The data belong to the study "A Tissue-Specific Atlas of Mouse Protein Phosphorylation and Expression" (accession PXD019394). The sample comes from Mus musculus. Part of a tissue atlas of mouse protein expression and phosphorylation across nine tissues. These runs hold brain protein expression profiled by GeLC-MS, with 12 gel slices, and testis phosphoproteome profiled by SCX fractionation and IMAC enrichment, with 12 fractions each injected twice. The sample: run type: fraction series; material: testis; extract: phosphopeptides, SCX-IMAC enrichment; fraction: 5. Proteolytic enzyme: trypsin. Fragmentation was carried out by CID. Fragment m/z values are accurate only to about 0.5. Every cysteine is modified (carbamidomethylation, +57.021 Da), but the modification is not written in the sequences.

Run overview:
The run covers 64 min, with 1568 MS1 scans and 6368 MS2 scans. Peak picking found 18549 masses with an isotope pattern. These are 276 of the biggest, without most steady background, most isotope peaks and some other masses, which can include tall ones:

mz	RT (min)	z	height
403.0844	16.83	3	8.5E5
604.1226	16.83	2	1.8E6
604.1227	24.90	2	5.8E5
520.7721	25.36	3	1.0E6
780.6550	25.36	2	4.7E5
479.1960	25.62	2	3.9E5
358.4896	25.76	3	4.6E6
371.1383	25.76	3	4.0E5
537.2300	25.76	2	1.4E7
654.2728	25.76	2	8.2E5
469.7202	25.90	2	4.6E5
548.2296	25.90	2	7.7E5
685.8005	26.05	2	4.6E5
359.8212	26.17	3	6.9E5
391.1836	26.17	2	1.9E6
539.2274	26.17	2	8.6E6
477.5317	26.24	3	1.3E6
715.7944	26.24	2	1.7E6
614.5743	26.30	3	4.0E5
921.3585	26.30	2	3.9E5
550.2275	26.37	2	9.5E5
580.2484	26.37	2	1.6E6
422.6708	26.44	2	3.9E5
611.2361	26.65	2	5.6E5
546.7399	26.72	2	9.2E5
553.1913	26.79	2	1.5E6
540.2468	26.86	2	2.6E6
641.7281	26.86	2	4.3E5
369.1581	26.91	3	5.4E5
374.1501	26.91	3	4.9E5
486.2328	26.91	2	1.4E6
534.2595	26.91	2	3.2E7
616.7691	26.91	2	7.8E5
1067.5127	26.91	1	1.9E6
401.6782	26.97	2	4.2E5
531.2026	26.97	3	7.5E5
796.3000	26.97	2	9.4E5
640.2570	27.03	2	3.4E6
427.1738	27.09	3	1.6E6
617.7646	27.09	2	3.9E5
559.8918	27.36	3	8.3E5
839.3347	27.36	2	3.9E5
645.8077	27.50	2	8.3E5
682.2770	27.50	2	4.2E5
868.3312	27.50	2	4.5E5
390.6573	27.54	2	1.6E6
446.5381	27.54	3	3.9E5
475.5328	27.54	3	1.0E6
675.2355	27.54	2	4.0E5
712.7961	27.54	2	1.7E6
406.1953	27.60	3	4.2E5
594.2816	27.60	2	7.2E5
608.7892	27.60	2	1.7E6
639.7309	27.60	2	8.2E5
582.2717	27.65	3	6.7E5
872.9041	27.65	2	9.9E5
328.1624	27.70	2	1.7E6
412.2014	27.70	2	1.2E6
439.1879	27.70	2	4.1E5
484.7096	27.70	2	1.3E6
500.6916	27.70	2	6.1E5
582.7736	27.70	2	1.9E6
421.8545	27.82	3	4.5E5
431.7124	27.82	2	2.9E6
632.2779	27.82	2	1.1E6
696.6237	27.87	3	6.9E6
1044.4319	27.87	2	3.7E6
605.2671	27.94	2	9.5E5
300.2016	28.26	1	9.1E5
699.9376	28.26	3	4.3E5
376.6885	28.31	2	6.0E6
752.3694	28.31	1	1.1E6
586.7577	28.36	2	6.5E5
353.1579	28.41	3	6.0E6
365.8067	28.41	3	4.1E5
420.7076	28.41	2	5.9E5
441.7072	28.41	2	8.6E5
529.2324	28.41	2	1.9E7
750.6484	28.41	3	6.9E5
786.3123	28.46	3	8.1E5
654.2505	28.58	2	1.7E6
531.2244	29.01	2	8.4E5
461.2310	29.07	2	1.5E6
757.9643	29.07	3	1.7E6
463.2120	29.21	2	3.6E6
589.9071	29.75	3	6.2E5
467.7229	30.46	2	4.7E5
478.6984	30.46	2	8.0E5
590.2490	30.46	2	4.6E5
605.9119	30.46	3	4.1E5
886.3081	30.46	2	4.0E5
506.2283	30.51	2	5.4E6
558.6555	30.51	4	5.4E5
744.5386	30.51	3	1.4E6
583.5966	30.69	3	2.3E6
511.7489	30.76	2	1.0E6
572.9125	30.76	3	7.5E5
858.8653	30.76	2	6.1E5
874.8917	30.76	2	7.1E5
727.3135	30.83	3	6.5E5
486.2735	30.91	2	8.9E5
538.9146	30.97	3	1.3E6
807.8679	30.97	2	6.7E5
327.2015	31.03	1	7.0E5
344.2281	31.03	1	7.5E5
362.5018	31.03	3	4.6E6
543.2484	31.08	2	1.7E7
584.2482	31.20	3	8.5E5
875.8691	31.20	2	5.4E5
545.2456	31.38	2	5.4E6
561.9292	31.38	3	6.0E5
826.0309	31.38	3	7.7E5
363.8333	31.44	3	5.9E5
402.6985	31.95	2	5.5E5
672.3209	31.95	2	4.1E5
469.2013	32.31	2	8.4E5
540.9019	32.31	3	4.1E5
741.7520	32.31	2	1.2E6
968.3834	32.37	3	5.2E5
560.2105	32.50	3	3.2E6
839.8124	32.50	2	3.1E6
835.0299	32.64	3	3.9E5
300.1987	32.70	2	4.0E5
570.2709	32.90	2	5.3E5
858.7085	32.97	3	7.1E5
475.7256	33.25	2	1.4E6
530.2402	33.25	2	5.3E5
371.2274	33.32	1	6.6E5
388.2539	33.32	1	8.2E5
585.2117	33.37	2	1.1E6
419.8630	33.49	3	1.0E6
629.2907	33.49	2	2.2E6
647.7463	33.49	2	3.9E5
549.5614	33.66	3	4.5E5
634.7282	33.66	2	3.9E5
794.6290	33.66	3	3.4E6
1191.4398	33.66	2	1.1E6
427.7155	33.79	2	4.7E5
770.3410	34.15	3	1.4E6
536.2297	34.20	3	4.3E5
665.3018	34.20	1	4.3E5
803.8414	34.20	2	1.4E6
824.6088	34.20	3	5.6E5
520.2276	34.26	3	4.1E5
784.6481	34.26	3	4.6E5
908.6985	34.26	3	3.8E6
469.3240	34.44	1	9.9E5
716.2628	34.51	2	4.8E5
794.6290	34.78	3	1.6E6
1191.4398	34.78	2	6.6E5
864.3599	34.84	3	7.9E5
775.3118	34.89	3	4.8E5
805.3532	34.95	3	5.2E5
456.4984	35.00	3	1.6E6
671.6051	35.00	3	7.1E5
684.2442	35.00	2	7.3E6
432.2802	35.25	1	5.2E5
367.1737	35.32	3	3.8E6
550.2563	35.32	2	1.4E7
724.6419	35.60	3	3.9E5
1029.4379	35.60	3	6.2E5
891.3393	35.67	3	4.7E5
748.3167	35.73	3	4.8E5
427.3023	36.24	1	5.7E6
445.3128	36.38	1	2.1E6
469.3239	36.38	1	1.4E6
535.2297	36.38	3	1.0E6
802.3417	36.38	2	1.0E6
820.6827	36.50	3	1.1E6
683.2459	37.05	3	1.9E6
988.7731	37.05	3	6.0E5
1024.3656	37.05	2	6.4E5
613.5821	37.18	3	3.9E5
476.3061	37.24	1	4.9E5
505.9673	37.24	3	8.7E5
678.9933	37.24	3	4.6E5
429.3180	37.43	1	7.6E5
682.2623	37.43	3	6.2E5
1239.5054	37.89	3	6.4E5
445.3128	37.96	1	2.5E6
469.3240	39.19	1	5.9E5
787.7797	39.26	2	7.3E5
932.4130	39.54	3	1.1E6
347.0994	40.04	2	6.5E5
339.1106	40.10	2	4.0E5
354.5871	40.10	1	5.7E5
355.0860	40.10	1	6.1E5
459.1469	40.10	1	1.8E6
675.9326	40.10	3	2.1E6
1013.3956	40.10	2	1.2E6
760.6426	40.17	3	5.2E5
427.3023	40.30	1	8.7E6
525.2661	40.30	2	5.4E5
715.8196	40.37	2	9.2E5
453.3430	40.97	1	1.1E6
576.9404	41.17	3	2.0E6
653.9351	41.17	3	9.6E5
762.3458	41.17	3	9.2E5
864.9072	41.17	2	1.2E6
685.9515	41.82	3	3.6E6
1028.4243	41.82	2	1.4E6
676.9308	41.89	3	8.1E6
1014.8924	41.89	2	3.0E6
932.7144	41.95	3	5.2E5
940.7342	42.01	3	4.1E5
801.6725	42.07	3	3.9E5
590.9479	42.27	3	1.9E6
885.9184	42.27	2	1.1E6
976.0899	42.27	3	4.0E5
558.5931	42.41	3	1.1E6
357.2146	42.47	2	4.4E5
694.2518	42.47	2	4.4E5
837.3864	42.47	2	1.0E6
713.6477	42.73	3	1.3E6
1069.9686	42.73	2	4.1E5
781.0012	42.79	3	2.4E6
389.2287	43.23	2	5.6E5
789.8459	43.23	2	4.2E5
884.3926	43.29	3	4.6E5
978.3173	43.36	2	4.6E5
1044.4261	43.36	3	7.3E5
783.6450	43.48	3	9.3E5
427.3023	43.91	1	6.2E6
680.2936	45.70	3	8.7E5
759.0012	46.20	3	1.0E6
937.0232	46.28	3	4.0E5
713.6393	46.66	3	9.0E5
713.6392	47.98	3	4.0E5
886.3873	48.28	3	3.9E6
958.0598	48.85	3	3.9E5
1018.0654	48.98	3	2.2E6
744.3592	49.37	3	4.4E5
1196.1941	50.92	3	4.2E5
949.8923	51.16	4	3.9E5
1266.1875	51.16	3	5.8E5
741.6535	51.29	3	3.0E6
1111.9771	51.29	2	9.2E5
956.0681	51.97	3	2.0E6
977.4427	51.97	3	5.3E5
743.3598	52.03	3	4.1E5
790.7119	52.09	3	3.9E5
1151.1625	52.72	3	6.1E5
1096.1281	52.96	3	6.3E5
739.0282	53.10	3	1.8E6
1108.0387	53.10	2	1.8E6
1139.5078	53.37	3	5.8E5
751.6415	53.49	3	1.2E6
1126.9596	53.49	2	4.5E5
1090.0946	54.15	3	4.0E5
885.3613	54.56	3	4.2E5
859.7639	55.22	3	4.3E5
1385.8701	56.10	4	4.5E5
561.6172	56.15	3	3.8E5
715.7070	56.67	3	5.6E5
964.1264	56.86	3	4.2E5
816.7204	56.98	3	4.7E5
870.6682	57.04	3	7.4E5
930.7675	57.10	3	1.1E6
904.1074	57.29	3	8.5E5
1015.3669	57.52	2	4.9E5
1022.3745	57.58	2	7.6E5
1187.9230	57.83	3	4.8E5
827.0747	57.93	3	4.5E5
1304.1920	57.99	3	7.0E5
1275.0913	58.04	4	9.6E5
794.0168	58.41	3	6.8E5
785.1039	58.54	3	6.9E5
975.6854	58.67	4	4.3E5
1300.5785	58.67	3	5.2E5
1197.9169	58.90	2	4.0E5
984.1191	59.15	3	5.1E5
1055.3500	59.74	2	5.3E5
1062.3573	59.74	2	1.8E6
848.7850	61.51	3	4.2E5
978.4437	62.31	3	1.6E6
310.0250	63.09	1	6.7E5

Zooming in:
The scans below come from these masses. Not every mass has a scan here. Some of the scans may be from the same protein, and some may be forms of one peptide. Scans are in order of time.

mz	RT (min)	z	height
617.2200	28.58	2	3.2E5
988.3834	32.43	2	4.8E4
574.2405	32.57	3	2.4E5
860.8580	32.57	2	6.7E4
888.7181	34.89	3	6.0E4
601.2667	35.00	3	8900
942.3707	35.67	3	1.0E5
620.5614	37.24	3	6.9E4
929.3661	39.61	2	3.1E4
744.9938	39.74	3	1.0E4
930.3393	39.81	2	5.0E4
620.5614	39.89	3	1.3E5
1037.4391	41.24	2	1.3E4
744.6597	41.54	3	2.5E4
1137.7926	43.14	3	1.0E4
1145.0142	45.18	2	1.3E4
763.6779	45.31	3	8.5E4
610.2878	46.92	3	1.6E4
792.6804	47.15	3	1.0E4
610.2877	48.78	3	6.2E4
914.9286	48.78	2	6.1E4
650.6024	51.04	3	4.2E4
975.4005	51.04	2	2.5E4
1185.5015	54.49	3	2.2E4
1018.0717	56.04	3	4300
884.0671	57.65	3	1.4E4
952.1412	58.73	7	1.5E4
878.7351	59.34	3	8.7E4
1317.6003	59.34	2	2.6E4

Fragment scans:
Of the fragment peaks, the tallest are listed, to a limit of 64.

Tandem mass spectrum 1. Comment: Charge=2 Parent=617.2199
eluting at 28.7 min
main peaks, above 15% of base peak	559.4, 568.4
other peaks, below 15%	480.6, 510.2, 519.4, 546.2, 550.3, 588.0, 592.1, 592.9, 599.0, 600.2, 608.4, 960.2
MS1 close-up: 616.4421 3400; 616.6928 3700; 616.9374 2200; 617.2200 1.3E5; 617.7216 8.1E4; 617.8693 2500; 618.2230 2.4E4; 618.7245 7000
Rank 1: SWTS[Phospho]PKSS[Phospho]GH
Conf.: outside chance, 20%
Not ruled out: SWTS[Phospho]PKS[Phospho]SGH - outside chance, 15%; SWT[Phospho]S[Phospho]PKSSGH - outside chance, 5%; SWTSPKS[Phospho]S[Phospho]GH - outside chance, 5%
Labelled peaks (first sequence): {"568.4": "precursor-H3PO4++", "608.4": "precursor-H2O++"}

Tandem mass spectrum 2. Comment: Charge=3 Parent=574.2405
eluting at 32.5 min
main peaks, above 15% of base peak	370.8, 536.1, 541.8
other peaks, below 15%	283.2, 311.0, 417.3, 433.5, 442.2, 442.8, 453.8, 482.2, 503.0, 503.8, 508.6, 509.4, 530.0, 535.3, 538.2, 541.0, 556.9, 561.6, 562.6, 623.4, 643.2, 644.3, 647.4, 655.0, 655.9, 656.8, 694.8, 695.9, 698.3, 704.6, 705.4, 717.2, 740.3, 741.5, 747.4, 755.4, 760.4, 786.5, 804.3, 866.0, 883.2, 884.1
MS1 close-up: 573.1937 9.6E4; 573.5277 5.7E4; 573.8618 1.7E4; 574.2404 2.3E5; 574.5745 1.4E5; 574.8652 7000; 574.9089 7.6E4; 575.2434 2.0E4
Rank 1: LNGQHS[Phospho]PS[Phospho]PPEIER
Conf.: secure, 99%
Labelled peaks: {"370.8": "y6++", "442.2": "b8-H3PO4++", "503.0": "y8++", "541.8": "precursor-H3PO4+++", "643.2": "y5", "644.3": "y5 iso1", "655.0": "y10++", "698.3": "y12-H3PO4++", "740.3": "y6", "747.4": "y12++"}

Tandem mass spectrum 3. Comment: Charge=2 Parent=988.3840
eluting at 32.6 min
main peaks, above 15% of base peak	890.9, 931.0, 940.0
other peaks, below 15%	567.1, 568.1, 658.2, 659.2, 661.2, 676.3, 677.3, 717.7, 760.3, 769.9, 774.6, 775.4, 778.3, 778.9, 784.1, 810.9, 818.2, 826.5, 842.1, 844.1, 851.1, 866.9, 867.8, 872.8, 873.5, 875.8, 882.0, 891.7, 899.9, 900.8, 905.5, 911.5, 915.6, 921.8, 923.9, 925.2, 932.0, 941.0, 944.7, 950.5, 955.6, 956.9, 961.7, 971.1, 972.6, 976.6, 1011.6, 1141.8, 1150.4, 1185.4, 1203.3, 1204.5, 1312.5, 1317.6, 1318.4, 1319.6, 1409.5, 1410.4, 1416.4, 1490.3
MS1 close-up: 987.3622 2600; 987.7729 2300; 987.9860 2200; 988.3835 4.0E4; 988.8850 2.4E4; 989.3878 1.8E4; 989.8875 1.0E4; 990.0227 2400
Rank 1: WGS[Phospho]RPS[Phospho]SSKS[Phospho]DTALEK
Conf.: outside chance, 15%
Not ruled out: WGS[Phospho]RPSS[Phospho]SKS[Phospho]DTALEK - outside chance, 15%; WGS[Phospho]RPSSS[Phospho]KS[Phospho]DTALEK - outside chance, 15%; WGS[Phospho]RPS[Phospho]S[Phospho]SKSDTALEK - outside chance, 10%
Labelled peaks (first sequence): {"676.3": "y6", "677.3": "y6 iso1", "842.1": "b14-H2O++ or b14-NH3++", "1409.5": "y12", "1410.4": "y12 iso1"}

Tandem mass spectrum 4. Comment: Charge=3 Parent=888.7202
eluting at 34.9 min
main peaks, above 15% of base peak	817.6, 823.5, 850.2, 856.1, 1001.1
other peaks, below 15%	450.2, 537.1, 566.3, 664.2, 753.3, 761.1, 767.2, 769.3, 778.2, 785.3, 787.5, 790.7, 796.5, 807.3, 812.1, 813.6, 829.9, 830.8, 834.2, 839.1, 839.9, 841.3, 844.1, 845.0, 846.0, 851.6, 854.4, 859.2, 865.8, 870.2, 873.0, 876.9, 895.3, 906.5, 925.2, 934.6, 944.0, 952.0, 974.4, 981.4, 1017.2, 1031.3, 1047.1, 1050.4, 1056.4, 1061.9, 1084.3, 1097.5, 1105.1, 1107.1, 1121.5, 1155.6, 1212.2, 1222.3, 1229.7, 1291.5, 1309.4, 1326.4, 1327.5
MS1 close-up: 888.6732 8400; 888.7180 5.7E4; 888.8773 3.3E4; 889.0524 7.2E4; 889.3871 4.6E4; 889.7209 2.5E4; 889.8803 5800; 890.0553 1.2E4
Rank 1: AGLLTSCSS[Phospho]PRKS[Phospho]QGPVNPS[Phospho]PQR
Conf.: uncertain, 60%
Not ruled out: AGLLTSCS[Phospho]SPRKS[Phospho]QGPVNPS[Phospho]PQR - outside chance, 20%; AGLLTSCS[Phospho]S[Phospho]PRKSQGPVNPS[Phospho]PQR - outside chance, 10%; AGLLTS[Phospho]CSSPRKS[Phospho]QGPVNPS[Phospho]PQR - outside chance, 5%
Labelled peaks (first sequence): {"566.3": "y5-H3PO4", "664.2": "y5", "753.3": "b13++", "778.2": "y6", "817.6": "b14++", "854.4": "y14++", "856.1": "precursor-H3PO4+++", "944.0": "b17++", "952.0": "b18-H3PO4++", "974.4": "y8", "981.4": "y16++", "1001.1": "b18++", "1031.3": "y9", "1105.1": "y18++", "1155.6": "y19++", "1212.2": "y20++", "1326.4": "y11"}

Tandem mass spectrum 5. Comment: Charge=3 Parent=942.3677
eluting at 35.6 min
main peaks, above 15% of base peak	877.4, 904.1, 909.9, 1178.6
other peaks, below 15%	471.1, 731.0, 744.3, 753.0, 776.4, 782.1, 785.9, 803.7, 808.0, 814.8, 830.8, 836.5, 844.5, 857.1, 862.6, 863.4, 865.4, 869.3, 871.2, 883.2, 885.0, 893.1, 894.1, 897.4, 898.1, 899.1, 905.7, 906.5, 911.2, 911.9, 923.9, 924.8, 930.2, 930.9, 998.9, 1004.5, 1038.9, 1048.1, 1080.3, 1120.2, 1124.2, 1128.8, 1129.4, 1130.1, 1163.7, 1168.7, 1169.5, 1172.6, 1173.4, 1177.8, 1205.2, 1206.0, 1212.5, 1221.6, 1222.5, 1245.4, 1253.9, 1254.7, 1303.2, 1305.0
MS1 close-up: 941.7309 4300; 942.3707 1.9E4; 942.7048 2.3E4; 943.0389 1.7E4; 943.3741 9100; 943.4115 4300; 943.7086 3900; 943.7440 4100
Rank 1: GYYSPYSVSGSGS[Phospho]TAGS[Phospho]RTGSRTGS[Phospho]R
Conf.: outside chance, 15%
Not ruled out: GYYSPYSVSGS[Phospho]GS[Phospho]TAGS[Phospho]RTGSRTGSR - outside chance, 10%; GYYSPYSVSGSGS[Phospho]TAGS[Phospho]RTGS[Phospho]RTGSR - outside chance, 10%; GYYSPYSVSGSGS[Phospho]TAGSRT[Phospho]GSRTGS[Phospho]R - outside chance, 5%
Labelled peaks (first sequence): {"471.1": "b4", "869.3": "y24+++", "909.9": "precursor-H3PO4+++", "998.9": "y20-H3PO4++", "1048.1": "y20++", "1129.4": "y21++", "1172.6": "y23-H3PO4++", "1177.8": "y22++", "1221.6": "y23++", "1303.2": "y24++"}

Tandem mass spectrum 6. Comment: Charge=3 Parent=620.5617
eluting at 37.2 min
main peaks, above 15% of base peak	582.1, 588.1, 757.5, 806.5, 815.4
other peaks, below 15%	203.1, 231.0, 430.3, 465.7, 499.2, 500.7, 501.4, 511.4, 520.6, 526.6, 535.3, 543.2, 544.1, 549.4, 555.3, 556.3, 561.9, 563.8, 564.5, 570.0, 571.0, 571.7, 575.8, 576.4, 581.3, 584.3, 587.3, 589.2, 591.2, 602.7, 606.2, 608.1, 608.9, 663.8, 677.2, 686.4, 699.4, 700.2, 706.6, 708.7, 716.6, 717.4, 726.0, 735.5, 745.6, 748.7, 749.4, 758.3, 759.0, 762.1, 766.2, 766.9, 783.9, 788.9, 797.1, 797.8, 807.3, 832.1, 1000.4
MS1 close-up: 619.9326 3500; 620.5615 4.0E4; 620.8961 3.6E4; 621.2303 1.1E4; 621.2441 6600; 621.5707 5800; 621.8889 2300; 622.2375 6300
Rank 1: TECGSTGS[Phospho]PASS[Phospho]FHFK
Conf.: uncertain, 60%
Not ruled out: TECGSTGS[Phospho]PAS[Phospho]SFHFK - outside chance, 30%
Labelled peaks (first sequence): {"231.0": "b2", "500.7": "y8++", "563.8": "y10-H3PO4++", "587.3": "y15+++", "588.1": "precursor-H3PO4+++", "686.4": "y13-H3PO4++", "735.5": "y13++", "762.1": "b8-H3PO4", "766.2": "y14-H3PO4++", "806.5": "y14-H2O++", "815.4": "y14++", "1000.4": "y8"}

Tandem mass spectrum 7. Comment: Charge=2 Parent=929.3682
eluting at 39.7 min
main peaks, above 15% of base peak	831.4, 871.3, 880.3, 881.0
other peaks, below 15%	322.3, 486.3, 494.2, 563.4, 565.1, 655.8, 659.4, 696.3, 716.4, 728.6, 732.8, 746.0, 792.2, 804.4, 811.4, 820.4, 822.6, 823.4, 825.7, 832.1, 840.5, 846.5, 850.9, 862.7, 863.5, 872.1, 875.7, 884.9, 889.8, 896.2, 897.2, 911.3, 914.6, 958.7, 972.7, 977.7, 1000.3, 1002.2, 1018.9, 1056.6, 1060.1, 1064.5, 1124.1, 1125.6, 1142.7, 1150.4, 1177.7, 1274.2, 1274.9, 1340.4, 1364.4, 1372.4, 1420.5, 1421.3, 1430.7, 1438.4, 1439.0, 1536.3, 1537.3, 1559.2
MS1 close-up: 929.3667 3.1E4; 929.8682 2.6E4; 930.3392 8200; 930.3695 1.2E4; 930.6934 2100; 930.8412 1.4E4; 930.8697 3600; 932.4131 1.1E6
Rank 1: SLERPS[Phospho]SSAS[Phospho]MAGDFR
Conf.: uncertain, 40%
Not ruled out: SLERPSS[Phospho]SAS[Phospho]MAGDFR - outside chance, 30%; SLERPSSS[Phospho]AS[Phospho]MAGDFR - outside chance, 15%; SLERPS[Phospho]SS[Phospho]ASMAGDFR - outside chance, 5%
Labelled peaks (first sequence): {"322.3": "y2", "696.3": "y6", "880.3": "precursor-H3PO4++", "896.2": "a8", "1274.2": "y12-H3PO4", "1364.4": "b12", "1372.4": "y12", "1438.4": "b14-H3PO4", "1536.3": "b14", "1537.3": "b14 iso1"}

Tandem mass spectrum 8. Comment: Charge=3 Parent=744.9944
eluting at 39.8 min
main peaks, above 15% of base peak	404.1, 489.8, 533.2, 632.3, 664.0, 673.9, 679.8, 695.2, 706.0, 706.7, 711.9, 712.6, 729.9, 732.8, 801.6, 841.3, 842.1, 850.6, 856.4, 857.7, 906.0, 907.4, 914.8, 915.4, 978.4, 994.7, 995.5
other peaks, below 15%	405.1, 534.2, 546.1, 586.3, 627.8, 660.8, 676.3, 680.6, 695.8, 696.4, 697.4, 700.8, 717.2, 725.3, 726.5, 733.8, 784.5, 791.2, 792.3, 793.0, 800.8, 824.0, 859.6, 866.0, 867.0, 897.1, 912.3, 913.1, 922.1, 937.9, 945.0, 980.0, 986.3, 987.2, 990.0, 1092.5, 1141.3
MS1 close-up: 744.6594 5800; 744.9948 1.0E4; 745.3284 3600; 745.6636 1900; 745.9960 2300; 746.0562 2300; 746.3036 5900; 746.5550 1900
Rank 1: ATS[Phospho]PKSPSAALNDS[Phospho]LVECPK with an M+1 precursor
Conf.: uncertain, 55%
Not ruled out: ATSPKS[Phospho]PSAALNDS[Phospho]LVECPK with an M+1 precursor - outside chance, 30%; AT[Phospho]SPKSPSAALNDS[Phospho]LVECPK with an M+1 precursor - outside chance, 5%
Labelled peaks (first sequence): {"404.1": "y3", "489.8": "b10++", "533.2": "y4", "534.2": "y4 iso1", "627.8": "y10++", "632.3": "y5", "660.8": "b13++", "711.9": "precursor-H3PO4+++", "800.8": "b15++", "801.6": "b16-H3PO4++", "850.6": "b16++", "866.0": "b17-H3PO4++", "906.0": "b17-H2O++", "907.4": "b9", "912.3": "y7", "913.1": "y7 iso1", "914.8": "b17++", "937.9": "y17-H2O++", "978.4": "b10"}

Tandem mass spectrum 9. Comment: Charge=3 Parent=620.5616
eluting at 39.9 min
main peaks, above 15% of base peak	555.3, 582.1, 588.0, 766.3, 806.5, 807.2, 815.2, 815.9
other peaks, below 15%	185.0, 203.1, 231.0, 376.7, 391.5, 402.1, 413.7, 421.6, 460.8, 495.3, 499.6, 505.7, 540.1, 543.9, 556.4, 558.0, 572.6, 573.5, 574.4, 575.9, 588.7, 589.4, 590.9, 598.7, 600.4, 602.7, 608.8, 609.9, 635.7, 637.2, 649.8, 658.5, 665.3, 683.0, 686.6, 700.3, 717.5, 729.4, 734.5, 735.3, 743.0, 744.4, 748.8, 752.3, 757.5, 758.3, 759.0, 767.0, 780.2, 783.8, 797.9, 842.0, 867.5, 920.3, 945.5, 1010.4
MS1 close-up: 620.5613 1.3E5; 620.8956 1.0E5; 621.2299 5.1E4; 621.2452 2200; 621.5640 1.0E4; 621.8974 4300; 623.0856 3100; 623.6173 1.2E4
Rank 1: TECGS[Phospho]TGS[Phospho]PASSFHFK
Conf.: probable, 90%
Labelled peaks: {"203.1": "a2", "231.0": "b2", "460.8": "y8++", "495.3": "y9-H3PO4++", "572.6": "y10++", "588.0": "precursor-H3PO4+++", "665.3": "y5", "686.6": "y13-H3PO4++", "752.3": "y6", "766.3": "y14-H3PO4++", "783.8": "b14++", "815.2": "y14++", "920.3": "y8"}

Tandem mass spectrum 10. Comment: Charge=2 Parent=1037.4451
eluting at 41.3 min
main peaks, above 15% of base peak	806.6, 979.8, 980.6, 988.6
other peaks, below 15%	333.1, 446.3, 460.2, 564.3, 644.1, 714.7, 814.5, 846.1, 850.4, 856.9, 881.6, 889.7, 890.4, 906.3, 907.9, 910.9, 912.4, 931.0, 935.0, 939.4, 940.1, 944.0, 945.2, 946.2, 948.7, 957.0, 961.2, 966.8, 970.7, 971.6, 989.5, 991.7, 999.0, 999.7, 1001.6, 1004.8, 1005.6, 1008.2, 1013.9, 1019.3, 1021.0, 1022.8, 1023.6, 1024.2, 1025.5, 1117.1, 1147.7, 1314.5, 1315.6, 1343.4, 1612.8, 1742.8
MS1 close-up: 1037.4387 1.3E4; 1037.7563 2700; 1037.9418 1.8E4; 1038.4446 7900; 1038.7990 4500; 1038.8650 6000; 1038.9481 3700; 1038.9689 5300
Rank 1: S[Phospho]QS[Phospho]PSISHCQVEQLVSK
Conf.: favoured, 80%
Not ruled out: S[Phospho]QSPS[Phospho]ISHCQVEQLVSK - outside chance, 5%
Labelled peaks (first sequence): {"806.6": "y14++", "889.7": "y15++", "988.6": "precursor-H3PO4++", "1314.5": "y11", "1315.6": "y11 iso1", "1742.8": "b15-H3PO4"}

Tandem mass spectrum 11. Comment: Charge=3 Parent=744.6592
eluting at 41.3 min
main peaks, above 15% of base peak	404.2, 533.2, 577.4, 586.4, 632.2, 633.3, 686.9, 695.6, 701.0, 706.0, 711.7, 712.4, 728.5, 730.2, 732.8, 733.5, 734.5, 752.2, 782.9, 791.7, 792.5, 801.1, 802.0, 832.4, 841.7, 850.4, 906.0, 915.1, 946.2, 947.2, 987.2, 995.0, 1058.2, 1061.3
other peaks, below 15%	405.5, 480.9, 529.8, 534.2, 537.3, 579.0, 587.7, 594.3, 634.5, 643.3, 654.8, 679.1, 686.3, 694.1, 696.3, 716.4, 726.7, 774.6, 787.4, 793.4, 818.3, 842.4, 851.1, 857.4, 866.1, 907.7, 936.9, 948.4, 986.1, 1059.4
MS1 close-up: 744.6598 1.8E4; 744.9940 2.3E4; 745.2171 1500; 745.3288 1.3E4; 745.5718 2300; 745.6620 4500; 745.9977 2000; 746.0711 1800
Rank 1: ATS[Phospho]PKS[Phospho]PSAALNDSLVECPK
Conf.: favoured, 65%
Not ruled out: ATS[Phospho]PKSPS[Phospho]AALNDSLVECPK - outside chance, 10%; AT[Phospho]SPKS[Phospho]PSAALNDSLVECPK - outside chance, 10%; AT[Phospho]S[Phospho]PKSPSAALNDSLVECPK - outside chance, 5%
Labelled peaks (first sequence): {"404.2": "y3", "480.9": "b10-H3PO4++", "529.8": "b10++", "533.2": "y4", "534.2": "y4 iso1", "586.4": "b11++", "587.7": "y10++", "594.3": "b12-H3PO4++", "632.2": "y5", "633.3": "y5 iso1", "643.3": "b12++", "701.0": "b13++", "801.1": "b15++ or b16-H3PO4++", "818.3": "b8-H3PO4", "832.4": "y7", "850.4": "b16++", "906.0": "b17-H2O++", "915.1": "b17++", "947.2": "y8 or y17++", "987.2": "b9", "995.0": "b18++", "1058.2": "b10", "1059.4": "b10 iso1", "1061.3": "y9"}

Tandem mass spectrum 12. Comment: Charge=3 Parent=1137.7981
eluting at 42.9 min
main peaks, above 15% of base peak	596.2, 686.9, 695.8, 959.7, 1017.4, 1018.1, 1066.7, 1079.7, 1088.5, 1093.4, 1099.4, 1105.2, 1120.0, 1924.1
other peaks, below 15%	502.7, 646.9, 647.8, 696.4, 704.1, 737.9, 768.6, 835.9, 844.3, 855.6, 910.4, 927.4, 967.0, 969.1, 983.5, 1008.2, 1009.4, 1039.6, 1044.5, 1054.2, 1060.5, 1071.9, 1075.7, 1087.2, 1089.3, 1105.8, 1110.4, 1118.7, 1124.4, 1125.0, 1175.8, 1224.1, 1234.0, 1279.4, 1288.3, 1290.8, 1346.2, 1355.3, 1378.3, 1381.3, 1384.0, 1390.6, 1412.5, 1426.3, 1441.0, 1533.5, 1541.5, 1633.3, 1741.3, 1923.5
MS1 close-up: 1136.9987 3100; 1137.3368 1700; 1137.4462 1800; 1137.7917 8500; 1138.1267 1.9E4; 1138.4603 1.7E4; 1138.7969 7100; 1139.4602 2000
Rank 1: LSENSGDENMSDVTFDS[Phospho]LPSS[Phospho]PSSATPHSQK
Conf.: uncertain, 60%
Not ruled out: LSENSGDENMSDVTFDS[Phospho]LPS[Phospho]SPSSATPHSQK - outside chance, 15%; LSENSGDENMSDVTFDS[Phospho]LPSSPS[Phospho]SATPHSQK - outside chance, 5%
Labelled peaks (first sequence): {"596.2": "y5", "646.9": "y13-H3PO4++", "695.8": "y13++", "768.6": "y7", "835.9": "y15++", "844.3": "y16-H3PO4++", "855.6": "y8", "967.0": "y17++", "1017.4": "y18++", "1039.6": "y10", "1066.7": "y19++", "1075.7": "y20-H3PO4++", "1105.2": "precursor-H3PO4+++", "1124.4": "y20++", "1234.0": "y22++", "1279.4": "b12 or b23++", "1290.8": "y23++", "1346.2": "y24-H2O++", "1355.3": "y24++", "1378.3": "b13", "1390.6": "y13", "1412.5": "y25++", "1441.0": "y26++", "1541.5": "y28++", "1633.3": "b30++"}

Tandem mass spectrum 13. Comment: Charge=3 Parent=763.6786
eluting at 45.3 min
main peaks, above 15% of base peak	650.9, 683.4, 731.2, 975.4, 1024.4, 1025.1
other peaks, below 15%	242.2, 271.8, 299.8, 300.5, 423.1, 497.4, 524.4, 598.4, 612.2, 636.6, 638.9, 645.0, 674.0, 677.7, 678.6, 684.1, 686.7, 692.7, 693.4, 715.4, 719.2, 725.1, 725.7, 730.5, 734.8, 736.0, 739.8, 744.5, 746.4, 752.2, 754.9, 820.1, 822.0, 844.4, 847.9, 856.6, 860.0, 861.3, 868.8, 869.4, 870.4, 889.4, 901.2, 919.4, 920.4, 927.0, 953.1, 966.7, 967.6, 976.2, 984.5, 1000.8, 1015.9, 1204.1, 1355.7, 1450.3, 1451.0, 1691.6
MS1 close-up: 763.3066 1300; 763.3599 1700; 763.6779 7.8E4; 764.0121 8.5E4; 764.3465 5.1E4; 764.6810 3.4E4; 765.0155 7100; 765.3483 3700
Rank 1: LQPLTS[Phospho]VDS[Phospho]DNDFVTPKPR
Conf.: probable, 95%
Labelled peaks: {"242.2": "b2", "598.4": "y5", "645.0": "y16-H2O+++", "650.9": "y17-H3PO4+++ or y16+++", "683.4": "y17+++", "686.7": "y12-H3PO4++", "693.4": "y18-H3PO4+++", "731.2": "precursor-H3PO4+++", "820.1": "y14-H3PO4++", "860.0": "y14-H2O++", "868.8": "y14++", "870.4": "y15-H3PO4++", "919.4": "y15++", "927.0": "y16-H3PO4++", "966.7": "y16-H2O++", "1024.4": "y17++", "1355.7": "y11"}

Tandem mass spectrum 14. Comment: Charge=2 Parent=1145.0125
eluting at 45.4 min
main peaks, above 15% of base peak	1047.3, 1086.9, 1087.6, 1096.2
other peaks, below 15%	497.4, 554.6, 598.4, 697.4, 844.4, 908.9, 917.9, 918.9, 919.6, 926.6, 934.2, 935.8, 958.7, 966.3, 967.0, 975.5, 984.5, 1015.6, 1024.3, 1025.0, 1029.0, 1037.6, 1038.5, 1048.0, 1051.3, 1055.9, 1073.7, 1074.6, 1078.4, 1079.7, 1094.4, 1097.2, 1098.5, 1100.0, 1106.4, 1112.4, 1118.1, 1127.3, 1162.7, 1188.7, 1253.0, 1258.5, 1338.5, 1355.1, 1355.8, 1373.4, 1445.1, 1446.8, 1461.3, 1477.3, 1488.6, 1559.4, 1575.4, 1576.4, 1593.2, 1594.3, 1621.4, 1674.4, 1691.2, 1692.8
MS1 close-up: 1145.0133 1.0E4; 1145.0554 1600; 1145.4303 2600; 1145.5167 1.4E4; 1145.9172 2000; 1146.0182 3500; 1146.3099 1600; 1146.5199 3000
Rank 1: LQPLTS[Phospho]VDS[Phospho]DNDFVTPKPR
Conf.: uncertain, 55%
Not ruled out: LQPLT[Phospho]SVDS[Phospho]DNDFVTPKPR - outside chance, 35%
Labelled peaks (first sequence): {"497.4": "y4", "598.4": "y5", "697.4": "y6", "844.4": "y7", "975.5": "y17-H3PO4++", "1073.7": "y9", "1096.2": "precursor-H3PO4++"}

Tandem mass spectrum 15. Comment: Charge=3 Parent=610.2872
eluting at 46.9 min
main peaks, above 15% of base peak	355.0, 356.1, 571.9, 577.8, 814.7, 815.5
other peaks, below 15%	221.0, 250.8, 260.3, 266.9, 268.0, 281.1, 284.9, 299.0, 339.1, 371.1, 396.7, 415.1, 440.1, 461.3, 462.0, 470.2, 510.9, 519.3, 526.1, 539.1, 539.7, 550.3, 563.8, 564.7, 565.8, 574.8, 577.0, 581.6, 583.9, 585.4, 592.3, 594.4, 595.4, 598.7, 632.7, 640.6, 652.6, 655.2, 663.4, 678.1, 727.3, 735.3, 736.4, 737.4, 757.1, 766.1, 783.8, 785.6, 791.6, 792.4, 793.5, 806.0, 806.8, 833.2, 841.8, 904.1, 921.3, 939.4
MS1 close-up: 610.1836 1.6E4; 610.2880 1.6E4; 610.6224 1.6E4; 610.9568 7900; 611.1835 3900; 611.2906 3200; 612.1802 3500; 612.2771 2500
Rank 1: TVLHVLESS[Phospho]QES[Phospho]VLK
Conf.: uncertain, 55%
Not ruled out: TVLHVLES[Phospho]SQES[Phospho]VLK - uncertain, 40%
Labelled peaks (first sequence): {"266.9": "b5-H2O++", "396.7": "b7++", "470.2": "y8-H3PO4++", "519.3": "y8++", "526.1": "y4", "539.1": "b10-H3PO4++", "577.8": "precursor-H3PO4+++", "583.9": "y9++", "655.2": "y5", "663.4": "b6", "785.6": "b13++", "792.4": "b7", "814.7": "y13++", "939.4": "y8-H3PO4"}

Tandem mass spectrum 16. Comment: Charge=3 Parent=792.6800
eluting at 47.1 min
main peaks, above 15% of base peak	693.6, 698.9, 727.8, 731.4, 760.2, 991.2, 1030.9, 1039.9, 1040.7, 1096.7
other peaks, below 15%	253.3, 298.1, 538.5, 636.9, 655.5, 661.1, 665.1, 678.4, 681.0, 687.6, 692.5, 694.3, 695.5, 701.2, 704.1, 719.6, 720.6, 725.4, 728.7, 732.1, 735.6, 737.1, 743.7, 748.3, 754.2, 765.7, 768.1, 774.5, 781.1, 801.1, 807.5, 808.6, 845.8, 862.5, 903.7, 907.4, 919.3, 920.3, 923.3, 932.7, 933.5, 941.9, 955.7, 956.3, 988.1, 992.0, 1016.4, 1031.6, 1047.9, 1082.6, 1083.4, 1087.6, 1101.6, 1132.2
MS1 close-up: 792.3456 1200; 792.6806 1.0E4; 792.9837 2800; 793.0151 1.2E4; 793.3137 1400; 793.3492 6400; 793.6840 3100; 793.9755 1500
Rank 1: IALPAPRGSGT[Phospho]AS[Phospho]DDEFENLR
Conf.: uncertain, 60%
Not ruled out: IALPAPRGS[Phospho]GTAS[Phospho]DDEFENLR - outside chance, 30%; IALPAPRGS[Phospho]GT[Phospho]ASDDEFENLR - outside chance, 10%
Labelled peaks (first sequence): {"298.1": "b3", "678.4": "y5", "693.6": "y18+++", "698.9": "y19-H3PO4+++", "725.4": "y19-H2O+++", "727.8": "b14++", "731.4": "y19+++", "760.2": "precursor-H3PO4+++", "807.5": "y6", "955.7": "y16++", "988.1": "b18++", "991.2": "y17++ or y18-H3PO4++", "1030.9": "y18-H2O++", "1039.9": "y18++", "1096.7": "y19++", "1132.2": "y20++"}

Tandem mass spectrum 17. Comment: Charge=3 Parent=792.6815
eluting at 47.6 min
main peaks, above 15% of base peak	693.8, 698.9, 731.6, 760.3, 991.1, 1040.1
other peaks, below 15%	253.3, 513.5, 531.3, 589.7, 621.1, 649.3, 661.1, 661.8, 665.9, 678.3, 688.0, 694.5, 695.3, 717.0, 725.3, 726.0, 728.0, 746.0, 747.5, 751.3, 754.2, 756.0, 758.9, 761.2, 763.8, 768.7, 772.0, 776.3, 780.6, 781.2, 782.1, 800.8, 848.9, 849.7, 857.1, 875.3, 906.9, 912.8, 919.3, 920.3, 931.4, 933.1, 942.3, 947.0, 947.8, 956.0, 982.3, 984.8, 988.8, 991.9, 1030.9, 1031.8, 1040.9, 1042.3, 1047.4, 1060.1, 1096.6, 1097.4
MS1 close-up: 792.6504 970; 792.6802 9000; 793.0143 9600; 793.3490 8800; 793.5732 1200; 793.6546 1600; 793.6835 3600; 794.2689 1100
Rank 1: IALPAPRGS[Phospho]GTAS[Phospho]DDEFENLR
Conf.: uncertain, 55%
Not ruled out: IALPAPRGSGT[Phospho]AS[Phospho]DDEFENLR - outside chance, 25%; IALPAPRGS[Phospho]GT[Phospho]ASDDEFENLR - outside chance, 15%
Labelled peaks (first sequence): {"693.8": "y18+++", "698.9": "y19-H3PO4+++", "728.0": "b14++", "731.6": "y19+++", "760.3": "precursor-H3PO4+++", "780.6": "y14-H3PO4++", "906.9": "y16-H3PO4++", "942.3": "y17-H3PO4++", "956.0": "y16++", "991.1": "y18-H3PO4++ or y17++", "1030.9": "y18-H2O++", "1040.1": "y18++", "1096.6": "y19++"}

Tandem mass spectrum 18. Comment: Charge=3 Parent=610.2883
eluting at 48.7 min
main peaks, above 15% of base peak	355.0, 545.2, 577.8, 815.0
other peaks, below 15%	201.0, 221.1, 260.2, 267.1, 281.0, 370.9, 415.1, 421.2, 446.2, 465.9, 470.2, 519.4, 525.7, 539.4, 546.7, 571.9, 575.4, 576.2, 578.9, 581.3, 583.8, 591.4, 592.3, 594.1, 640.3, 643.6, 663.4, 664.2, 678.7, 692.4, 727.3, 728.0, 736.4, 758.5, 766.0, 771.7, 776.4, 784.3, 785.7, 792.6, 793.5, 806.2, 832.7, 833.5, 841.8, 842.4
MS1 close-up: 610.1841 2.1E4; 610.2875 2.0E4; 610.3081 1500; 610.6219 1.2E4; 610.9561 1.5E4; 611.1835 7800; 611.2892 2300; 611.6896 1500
Rank 1: TVLHVLES[Phospho]S[Phospho]QESVLK
Conf.: secure, 98%
Labelled peaks: {"446.2": "y4", "575.4": "y5", "577.8": "precursor-H3PO4+++", "583.8": "y9++", "663.4": "b6", "692.4": "b11++", "736.4": "b13-H3PO4++", "758.5": "y12++", "766.0": "y13-H3PO4++", "792.6": "b7", "793.5": "b7 iso1", "815.0": "y13++"}

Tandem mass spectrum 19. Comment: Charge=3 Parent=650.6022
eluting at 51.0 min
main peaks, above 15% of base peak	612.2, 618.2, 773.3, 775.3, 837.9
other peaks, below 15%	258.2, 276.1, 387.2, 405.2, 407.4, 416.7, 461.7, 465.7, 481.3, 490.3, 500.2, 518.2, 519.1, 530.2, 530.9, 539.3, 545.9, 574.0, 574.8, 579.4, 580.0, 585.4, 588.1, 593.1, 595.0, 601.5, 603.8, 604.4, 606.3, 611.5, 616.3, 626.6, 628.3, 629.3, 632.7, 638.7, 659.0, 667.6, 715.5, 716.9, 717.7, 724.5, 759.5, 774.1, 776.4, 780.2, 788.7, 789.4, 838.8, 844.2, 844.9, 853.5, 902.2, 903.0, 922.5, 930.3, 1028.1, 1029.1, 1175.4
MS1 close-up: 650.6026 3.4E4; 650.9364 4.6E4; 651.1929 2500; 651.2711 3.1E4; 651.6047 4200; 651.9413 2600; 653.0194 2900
Rank 1: S[Phospho]RYSSS[Phospho]SLFEQLEEK
Conf.: outside chance, 15%
Not ruled out: S[Phospho]RYSSSS[Phospho]LFEQLEEK - outside chance, 15%; SRYS[Phospho]SSS[Phospho]LFEQLEEK - outside chance, 10%; S[Phospho]RYSS[Phospho]SSLFEQLEEK - outside chance, 10%
Labelled peaks (first sequence): {"276.1": "y2", "387.2": "y3-H2O", "405.2": "y3", "461.7": "y7++", "465.7": "b8-H3PO4++", "539.3": "b9-H3PO4++", "574.0": "b4", "588.1": "b9++", "603.8": "b10-H3PO4++", "618.2": "precursor-H3PO4+++", "667.6": "b11-H3PO4++", "716.9": "b11++", "724.5": "b12-H3PO4++", "773.3": "b12++", "775.3": "y6", "776.4": "y6 iso1", "788.7": "b13-H3PO4++", "837.9": "b13++", "853.5": "b14-H3PO4++", "902.2": "b14++", "922.5": "y7", "930.3": "b8-H3PO4", "1175.4": "b9"}

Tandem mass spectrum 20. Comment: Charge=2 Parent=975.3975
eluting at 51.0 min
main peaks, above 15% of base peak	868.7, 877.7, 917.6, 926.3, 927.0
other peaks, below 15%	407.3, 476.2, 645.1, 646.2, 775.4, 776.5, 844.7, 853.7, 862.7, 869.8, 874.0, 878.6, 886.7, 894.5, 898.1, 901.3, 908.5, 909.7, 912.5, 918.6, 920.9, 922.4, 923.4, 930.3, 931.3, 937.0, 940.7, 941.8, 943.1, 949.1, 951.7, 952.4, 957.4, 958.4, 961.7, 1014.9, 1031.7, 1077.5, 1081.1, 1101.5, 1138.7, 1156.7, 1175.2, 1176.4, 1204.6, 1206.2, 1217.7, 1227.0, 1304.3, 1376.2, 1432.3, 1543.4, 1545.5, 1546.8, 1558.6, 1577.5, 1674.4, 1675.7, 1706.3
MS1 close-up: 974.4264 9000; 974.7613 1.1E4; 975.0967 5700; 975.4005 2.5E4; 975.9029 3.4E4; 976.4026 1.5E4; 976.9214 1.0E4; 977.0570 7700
Rank 1: SRYS[Phospho]SSS[Phospho]LFEQLEEK
Conf.: outside chance, 30%
Not ruled out: SRYS[Phospho]SS[Phospho]SLFEQLEEK - outside chance, 15%; SRYSS[Phospho]SS[Phospho]LFEQLEEK - outside chance, 15%; SRYSSS[Phospho]S[Phospho]LFEQLEEK - outside chance, 10%
Labelled peaks (first sequence): {"476.2": "b4-H3PO4", "645.1": "y10++", "646.2": "y5", "775.4": "y6", "844.7": "y13-H2O++", "922.4": "y7", "923.4": "y7 iso1", "926.3": "precursor-H3PO4++", "930.3": "b8-H3PO4", "931.3": "b8-H3PO4 iso1", "1175.2": "b9", "1176.4": "b9 iso1", "1432.3": "b11", "1674.4": "b13", "1706.3": "y13"}

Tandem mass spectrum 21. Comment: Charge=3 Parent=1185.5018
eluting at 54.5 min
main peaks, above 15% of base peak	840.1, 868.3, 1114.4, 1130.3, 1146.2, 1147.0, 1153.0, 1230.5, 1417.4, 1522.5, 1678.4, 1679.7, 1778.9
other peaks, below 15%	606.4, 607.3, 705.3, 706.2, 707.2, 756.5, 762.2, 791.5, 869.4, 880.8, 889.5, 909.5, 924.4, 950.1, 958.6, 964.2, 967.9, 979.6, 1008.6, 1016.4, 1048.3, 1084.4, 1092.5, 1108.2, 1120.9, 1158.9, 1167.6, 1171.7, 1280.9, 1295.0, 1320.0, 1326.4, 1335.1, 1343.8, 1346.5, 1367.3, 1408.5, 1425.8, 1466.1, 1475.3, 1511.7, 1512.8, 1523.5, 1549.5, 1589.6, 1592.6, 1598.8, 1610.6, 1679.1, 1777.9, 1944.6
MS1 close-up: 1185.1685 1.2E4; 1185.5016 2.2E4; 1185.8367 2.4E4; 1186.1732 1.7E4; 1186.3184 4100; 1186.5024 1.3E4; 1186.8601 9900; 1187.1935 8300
Rank 1: ITEWSLHNLGEELS[Phospho]SVS[Phospho]PSENSEYVCSPSR with an M+1 precursor
Conf.: outside chance, 35%
Not ruled out: ITEWSLHNLGEELSS[Phospho]VS[Phospho]PSENSEYVCSPSR with an M+1 precursor - outside chance, 35%; ITEWSLHNLGEELS[Phospho]S[Phospho]VSPSENSEYVCSPSR with an M+1 precursor - outside chance, 10%
Labelled peaks (first sequence): {"756.5": "y13++", "868.3": "y7", "869.4": "y7 iso1", "889.5": "y15++ or b16-H3PO4++", "964.2": "b8-NH3", "1016.4": "y17++", "1084.4": "y9", "1114.4": "b19++", "1230.5": "y21++", "1295.0": "y23-H3PO4++ or b23-H3PO4++", "1343.8": "y23++ or b23++", "1425.8": "b25-H3PO4++", "1466.1": "b25-NH3++ or b25-H2O++", "1511.7": "y13", "1522.5": "b13", "1523.5": "b13 iso1", "1549.5": "b27-H3PO4++", "1678.4": "y14", "1777.9": "b16-H3PO4", "1944.6": "b17-H3PO4"}

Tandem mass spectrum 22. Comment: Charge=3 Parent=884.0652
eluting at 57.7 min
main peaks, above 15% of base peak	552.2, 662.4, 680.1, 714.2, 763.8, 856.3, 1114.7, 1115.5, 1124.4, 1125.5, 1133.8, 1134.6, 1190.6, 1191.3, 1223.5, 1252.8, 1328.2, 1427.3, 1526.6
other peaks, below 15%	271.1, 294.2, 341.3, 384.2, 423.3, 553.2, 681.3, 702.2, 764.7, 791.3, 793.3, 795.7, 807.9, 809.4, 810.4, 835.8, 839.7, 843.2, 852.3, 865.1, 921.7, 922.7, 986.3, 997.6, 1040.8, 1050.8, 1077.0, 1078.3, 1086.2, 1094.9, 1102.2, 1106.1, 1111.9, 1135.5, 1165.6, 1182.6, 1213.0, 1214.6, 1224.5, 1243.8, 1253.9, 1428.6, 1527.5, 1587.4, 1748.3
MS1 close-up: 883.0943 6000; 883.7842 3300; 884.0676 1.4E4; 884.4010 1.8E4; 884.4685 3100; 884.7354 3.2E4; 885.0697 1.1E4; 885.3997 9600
Rank 1: NGVLPDCLTDGADVVSDLEQEEM[Oxidation]K
Conf.: probable, 90%
Labelled peaks: {"271.1": "b3", "294.2": "y2", "384.2": "b4", "423.3": "y3", "552.2": "y4", "553.2": "y4 iso1", "680.1": "y5", "681.3": "y5 iso1", "714.2": "b14++", "763.8": "b15++", "791.3": "y6-H2O", "807.9": "b16++", "809.4": "y6", "852.3": "b8-NH3", "865.1": "b17++", "921.7": "b18++", "986.3": "b19++", "1040.8": "b20-H2O++", "1114.7": "b21++", "1124.4": "y9", "1133.8": "y20++", "1190.6": "y21++", "1223.5": "y10", "1224.5": "y10 iso1", "1252.8": "b23++", "1526.6": "b15", "1527.5": "b15 iso1"}

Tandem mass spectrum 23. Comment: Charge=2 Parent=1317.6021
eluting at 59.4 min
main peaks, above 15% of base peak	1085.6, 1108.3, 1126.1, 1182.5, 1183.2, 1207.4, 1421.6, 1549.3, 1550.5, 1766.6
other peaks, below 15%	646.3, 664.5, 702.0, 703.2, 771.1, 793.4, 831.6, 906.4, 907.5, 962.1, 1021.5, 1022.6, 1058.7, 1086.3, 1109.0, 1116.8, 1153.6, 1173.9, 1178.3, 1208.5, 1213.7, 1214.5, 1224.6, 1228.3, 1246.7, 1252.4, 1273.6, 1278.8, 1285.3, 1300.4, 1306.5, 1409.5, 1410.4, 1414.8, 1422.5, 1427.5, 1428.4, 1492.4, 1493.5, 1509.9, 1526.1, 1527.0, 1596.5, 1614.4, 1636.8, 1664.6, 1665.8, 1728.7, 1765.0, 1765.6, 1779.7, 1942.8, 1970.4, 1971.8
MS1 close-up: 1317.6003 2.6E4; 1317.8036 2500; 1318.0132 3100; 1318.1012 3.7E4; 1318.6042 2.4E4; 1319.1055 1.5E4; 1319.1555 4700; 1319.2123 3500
Relative to scan 22, the neutral mass is about 15.98 Da lighter. Moved by the same mass, divided by the ion's charge: scan 22's y6 to 793.4, y9 to 1108.3, y10 to 1207.4, y20++ to 1126.1, y21++ to 1182.5.
Rank 1: NGVLPDCLTDGADVVSDLEQEEMK
Conf.: secure, 99%
Labelled peaks: {"793.4": "y6", "906.4": "y7", "907.5": "y7 iso1", "1021.5": "y8", "1022.6": "y8 iso1", "1085.6": "b10", "1108.3": "y9", "1116.8": "y20-H2O++", "1126.1": "y20++", "1182.5": "y21++", "1207.4": "y10", "1208.5": "y10 iso1", "1300.4": "a13", "1306.5": "y11", "1409.5": "b14-H2O", "1421.6": "y12", "1422.5": "y12 iso1", "1427.5": "b14", "1428.4": "b14 iso1", "1549.3": "y14", "1596.5": "b16-NH3", "1664.6": "y15", "1728.7": "b17", "1765.6": "y16", "1942.8": "a19"}

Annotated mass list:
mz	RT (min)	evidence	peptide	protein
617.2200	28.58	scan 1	SWTS[Phospho]PKSS[Phospho]GH (only a guess)	Srsf10, if the peptide is right
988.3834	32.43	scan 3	WGS[Phospho]RPS[Phospho]SSKS[Phospho]DTALEK (only a guess)	Cep55, if the peptide is right
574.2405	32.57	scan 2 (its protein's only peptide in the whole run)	LNGQHS[Phospho]PS[Phospho]PPEIER	Rbm46 (rests on one peptide)
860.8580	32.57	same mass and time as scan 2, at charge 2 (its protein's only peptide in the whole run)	LNGQHS[Phospho]PS[Phospho]PPEIER	Rbm46 (rests on one peptide)
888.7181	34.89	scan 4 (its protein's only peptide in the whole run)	AGLLTSCSS[Phospho]PRKS[Phospho]QGPVNPS[Phospho]PQR (site uncertain)	Brca1 (rests on one peptide)
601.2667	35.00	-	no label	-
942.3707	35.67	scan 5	GYYSPYSVSGSGS[Phospho]TAGS[Phospho]RTGSRTGS[Phospho]R (only a guess)	Plec, if the peptide is right
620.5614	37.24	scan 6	TECGSTGS[Phospho]PASS[Phospho]FHFK (site uncertain)	Eef2k
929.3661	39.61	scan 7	SLERPS[Phospho]SSAS[Phospho]MAGDFR (site uncertain)	Sorbs2
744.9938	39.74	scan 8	ATS[Phospho]PKSPSAALNDS[Phospho]LVECPK with an M+1 precursor (site uncertain)	Cep55
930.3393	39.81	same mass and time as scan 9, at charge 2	TECGS[Phospho]TGS[Phospho]PASSFHFK	Eef2k
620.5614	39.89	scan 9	TECGS[Phospho]TGS[Phospho]PASSFHFK	Eef2k
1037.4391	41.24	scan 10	S[Phospho]QS[Phospho]PSISHCQVEQLVSK (site uncertain)	Hormad1
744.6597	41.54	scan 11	ATS[Phospho]PKS[Phospho]PSAALNDSLVECPK (site uncertain)	Cep55
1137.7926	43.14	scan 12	LSENSGDENMSDVTFDS[Phospho]LPSS[Phospho]PSSATPHSQK (uncertain)	Eef2k, if the peptide is right
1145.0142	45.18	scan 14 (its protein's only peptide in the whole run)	LQPLTS[Phospho]VDS[Phospho]DNDFVTPKPR (site uncertain)	Ncapd2 (rests on one peptide)
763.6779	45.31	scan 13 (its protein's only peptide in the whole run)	LQPLTS[Phospho]VDS[Phospho]DNDFVTPKPR	Ncapd2 (rests on one peptide)
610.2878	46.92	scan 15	TVLHVLESS[Phospho]QES[Phospho]VLK (site uncertain)	Hormad1
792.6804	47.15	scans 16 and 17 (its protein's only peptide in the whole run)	IALPAPRGSGT[Phospho]AS[Phospho]DDEFENLR (site uncertain)	Huwe1 (rests on one peptide)
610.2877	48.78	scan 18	TVLHVLES[Phospho]S[Phospho]QESVLK	Hormad1
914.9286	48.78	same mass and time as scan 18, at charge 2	TVLHVLES[Phospho]S[Phospho]QESVLK	Hormad1
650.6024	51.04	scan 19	S[Phospho]RYSSS[Phospho]SLFEQLEEK (only a guess)	Cep55, if the peptide is right
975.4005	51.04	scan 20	SRYS[Phospho]SSS[Phospho]LFEQLEEK (only a guess)	Cep55, if the peptide is right
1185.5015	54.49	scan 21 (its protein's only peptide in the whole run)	ITEWSLHNLGEELS[Phospho]SVS[Phospho]PSENSEYVCSPSR with an M+1 precursor (only a guess)	Ccdc18, if the peptide is right (rests on one peptide)
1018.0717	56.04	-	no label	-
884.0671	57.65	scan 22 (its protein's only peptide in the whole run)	NGVLPDCLTDGADVVSDLEQEEM[Oxidation]K	Cfap36 (rests on one peptide)
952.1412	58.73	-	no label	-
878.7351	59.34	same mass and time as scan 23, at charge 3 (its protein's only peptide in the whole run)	NGVLPDCLTDGADVVSDLEQEEMK	Cfap36 (rests on one peptide)
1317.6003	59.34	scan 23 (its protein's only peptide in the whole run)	NGVLPDCLTDGADVVSDLEQEEMK	Cfap36 (rests on one peptide)

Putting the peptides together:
- Scans 10, 15 and 18: 2 peptides of HORMA domain-containing protein 1 (Hormad1, Q9D5T7). These scans cover residues 305-321 and 367-381 of its 392 residues.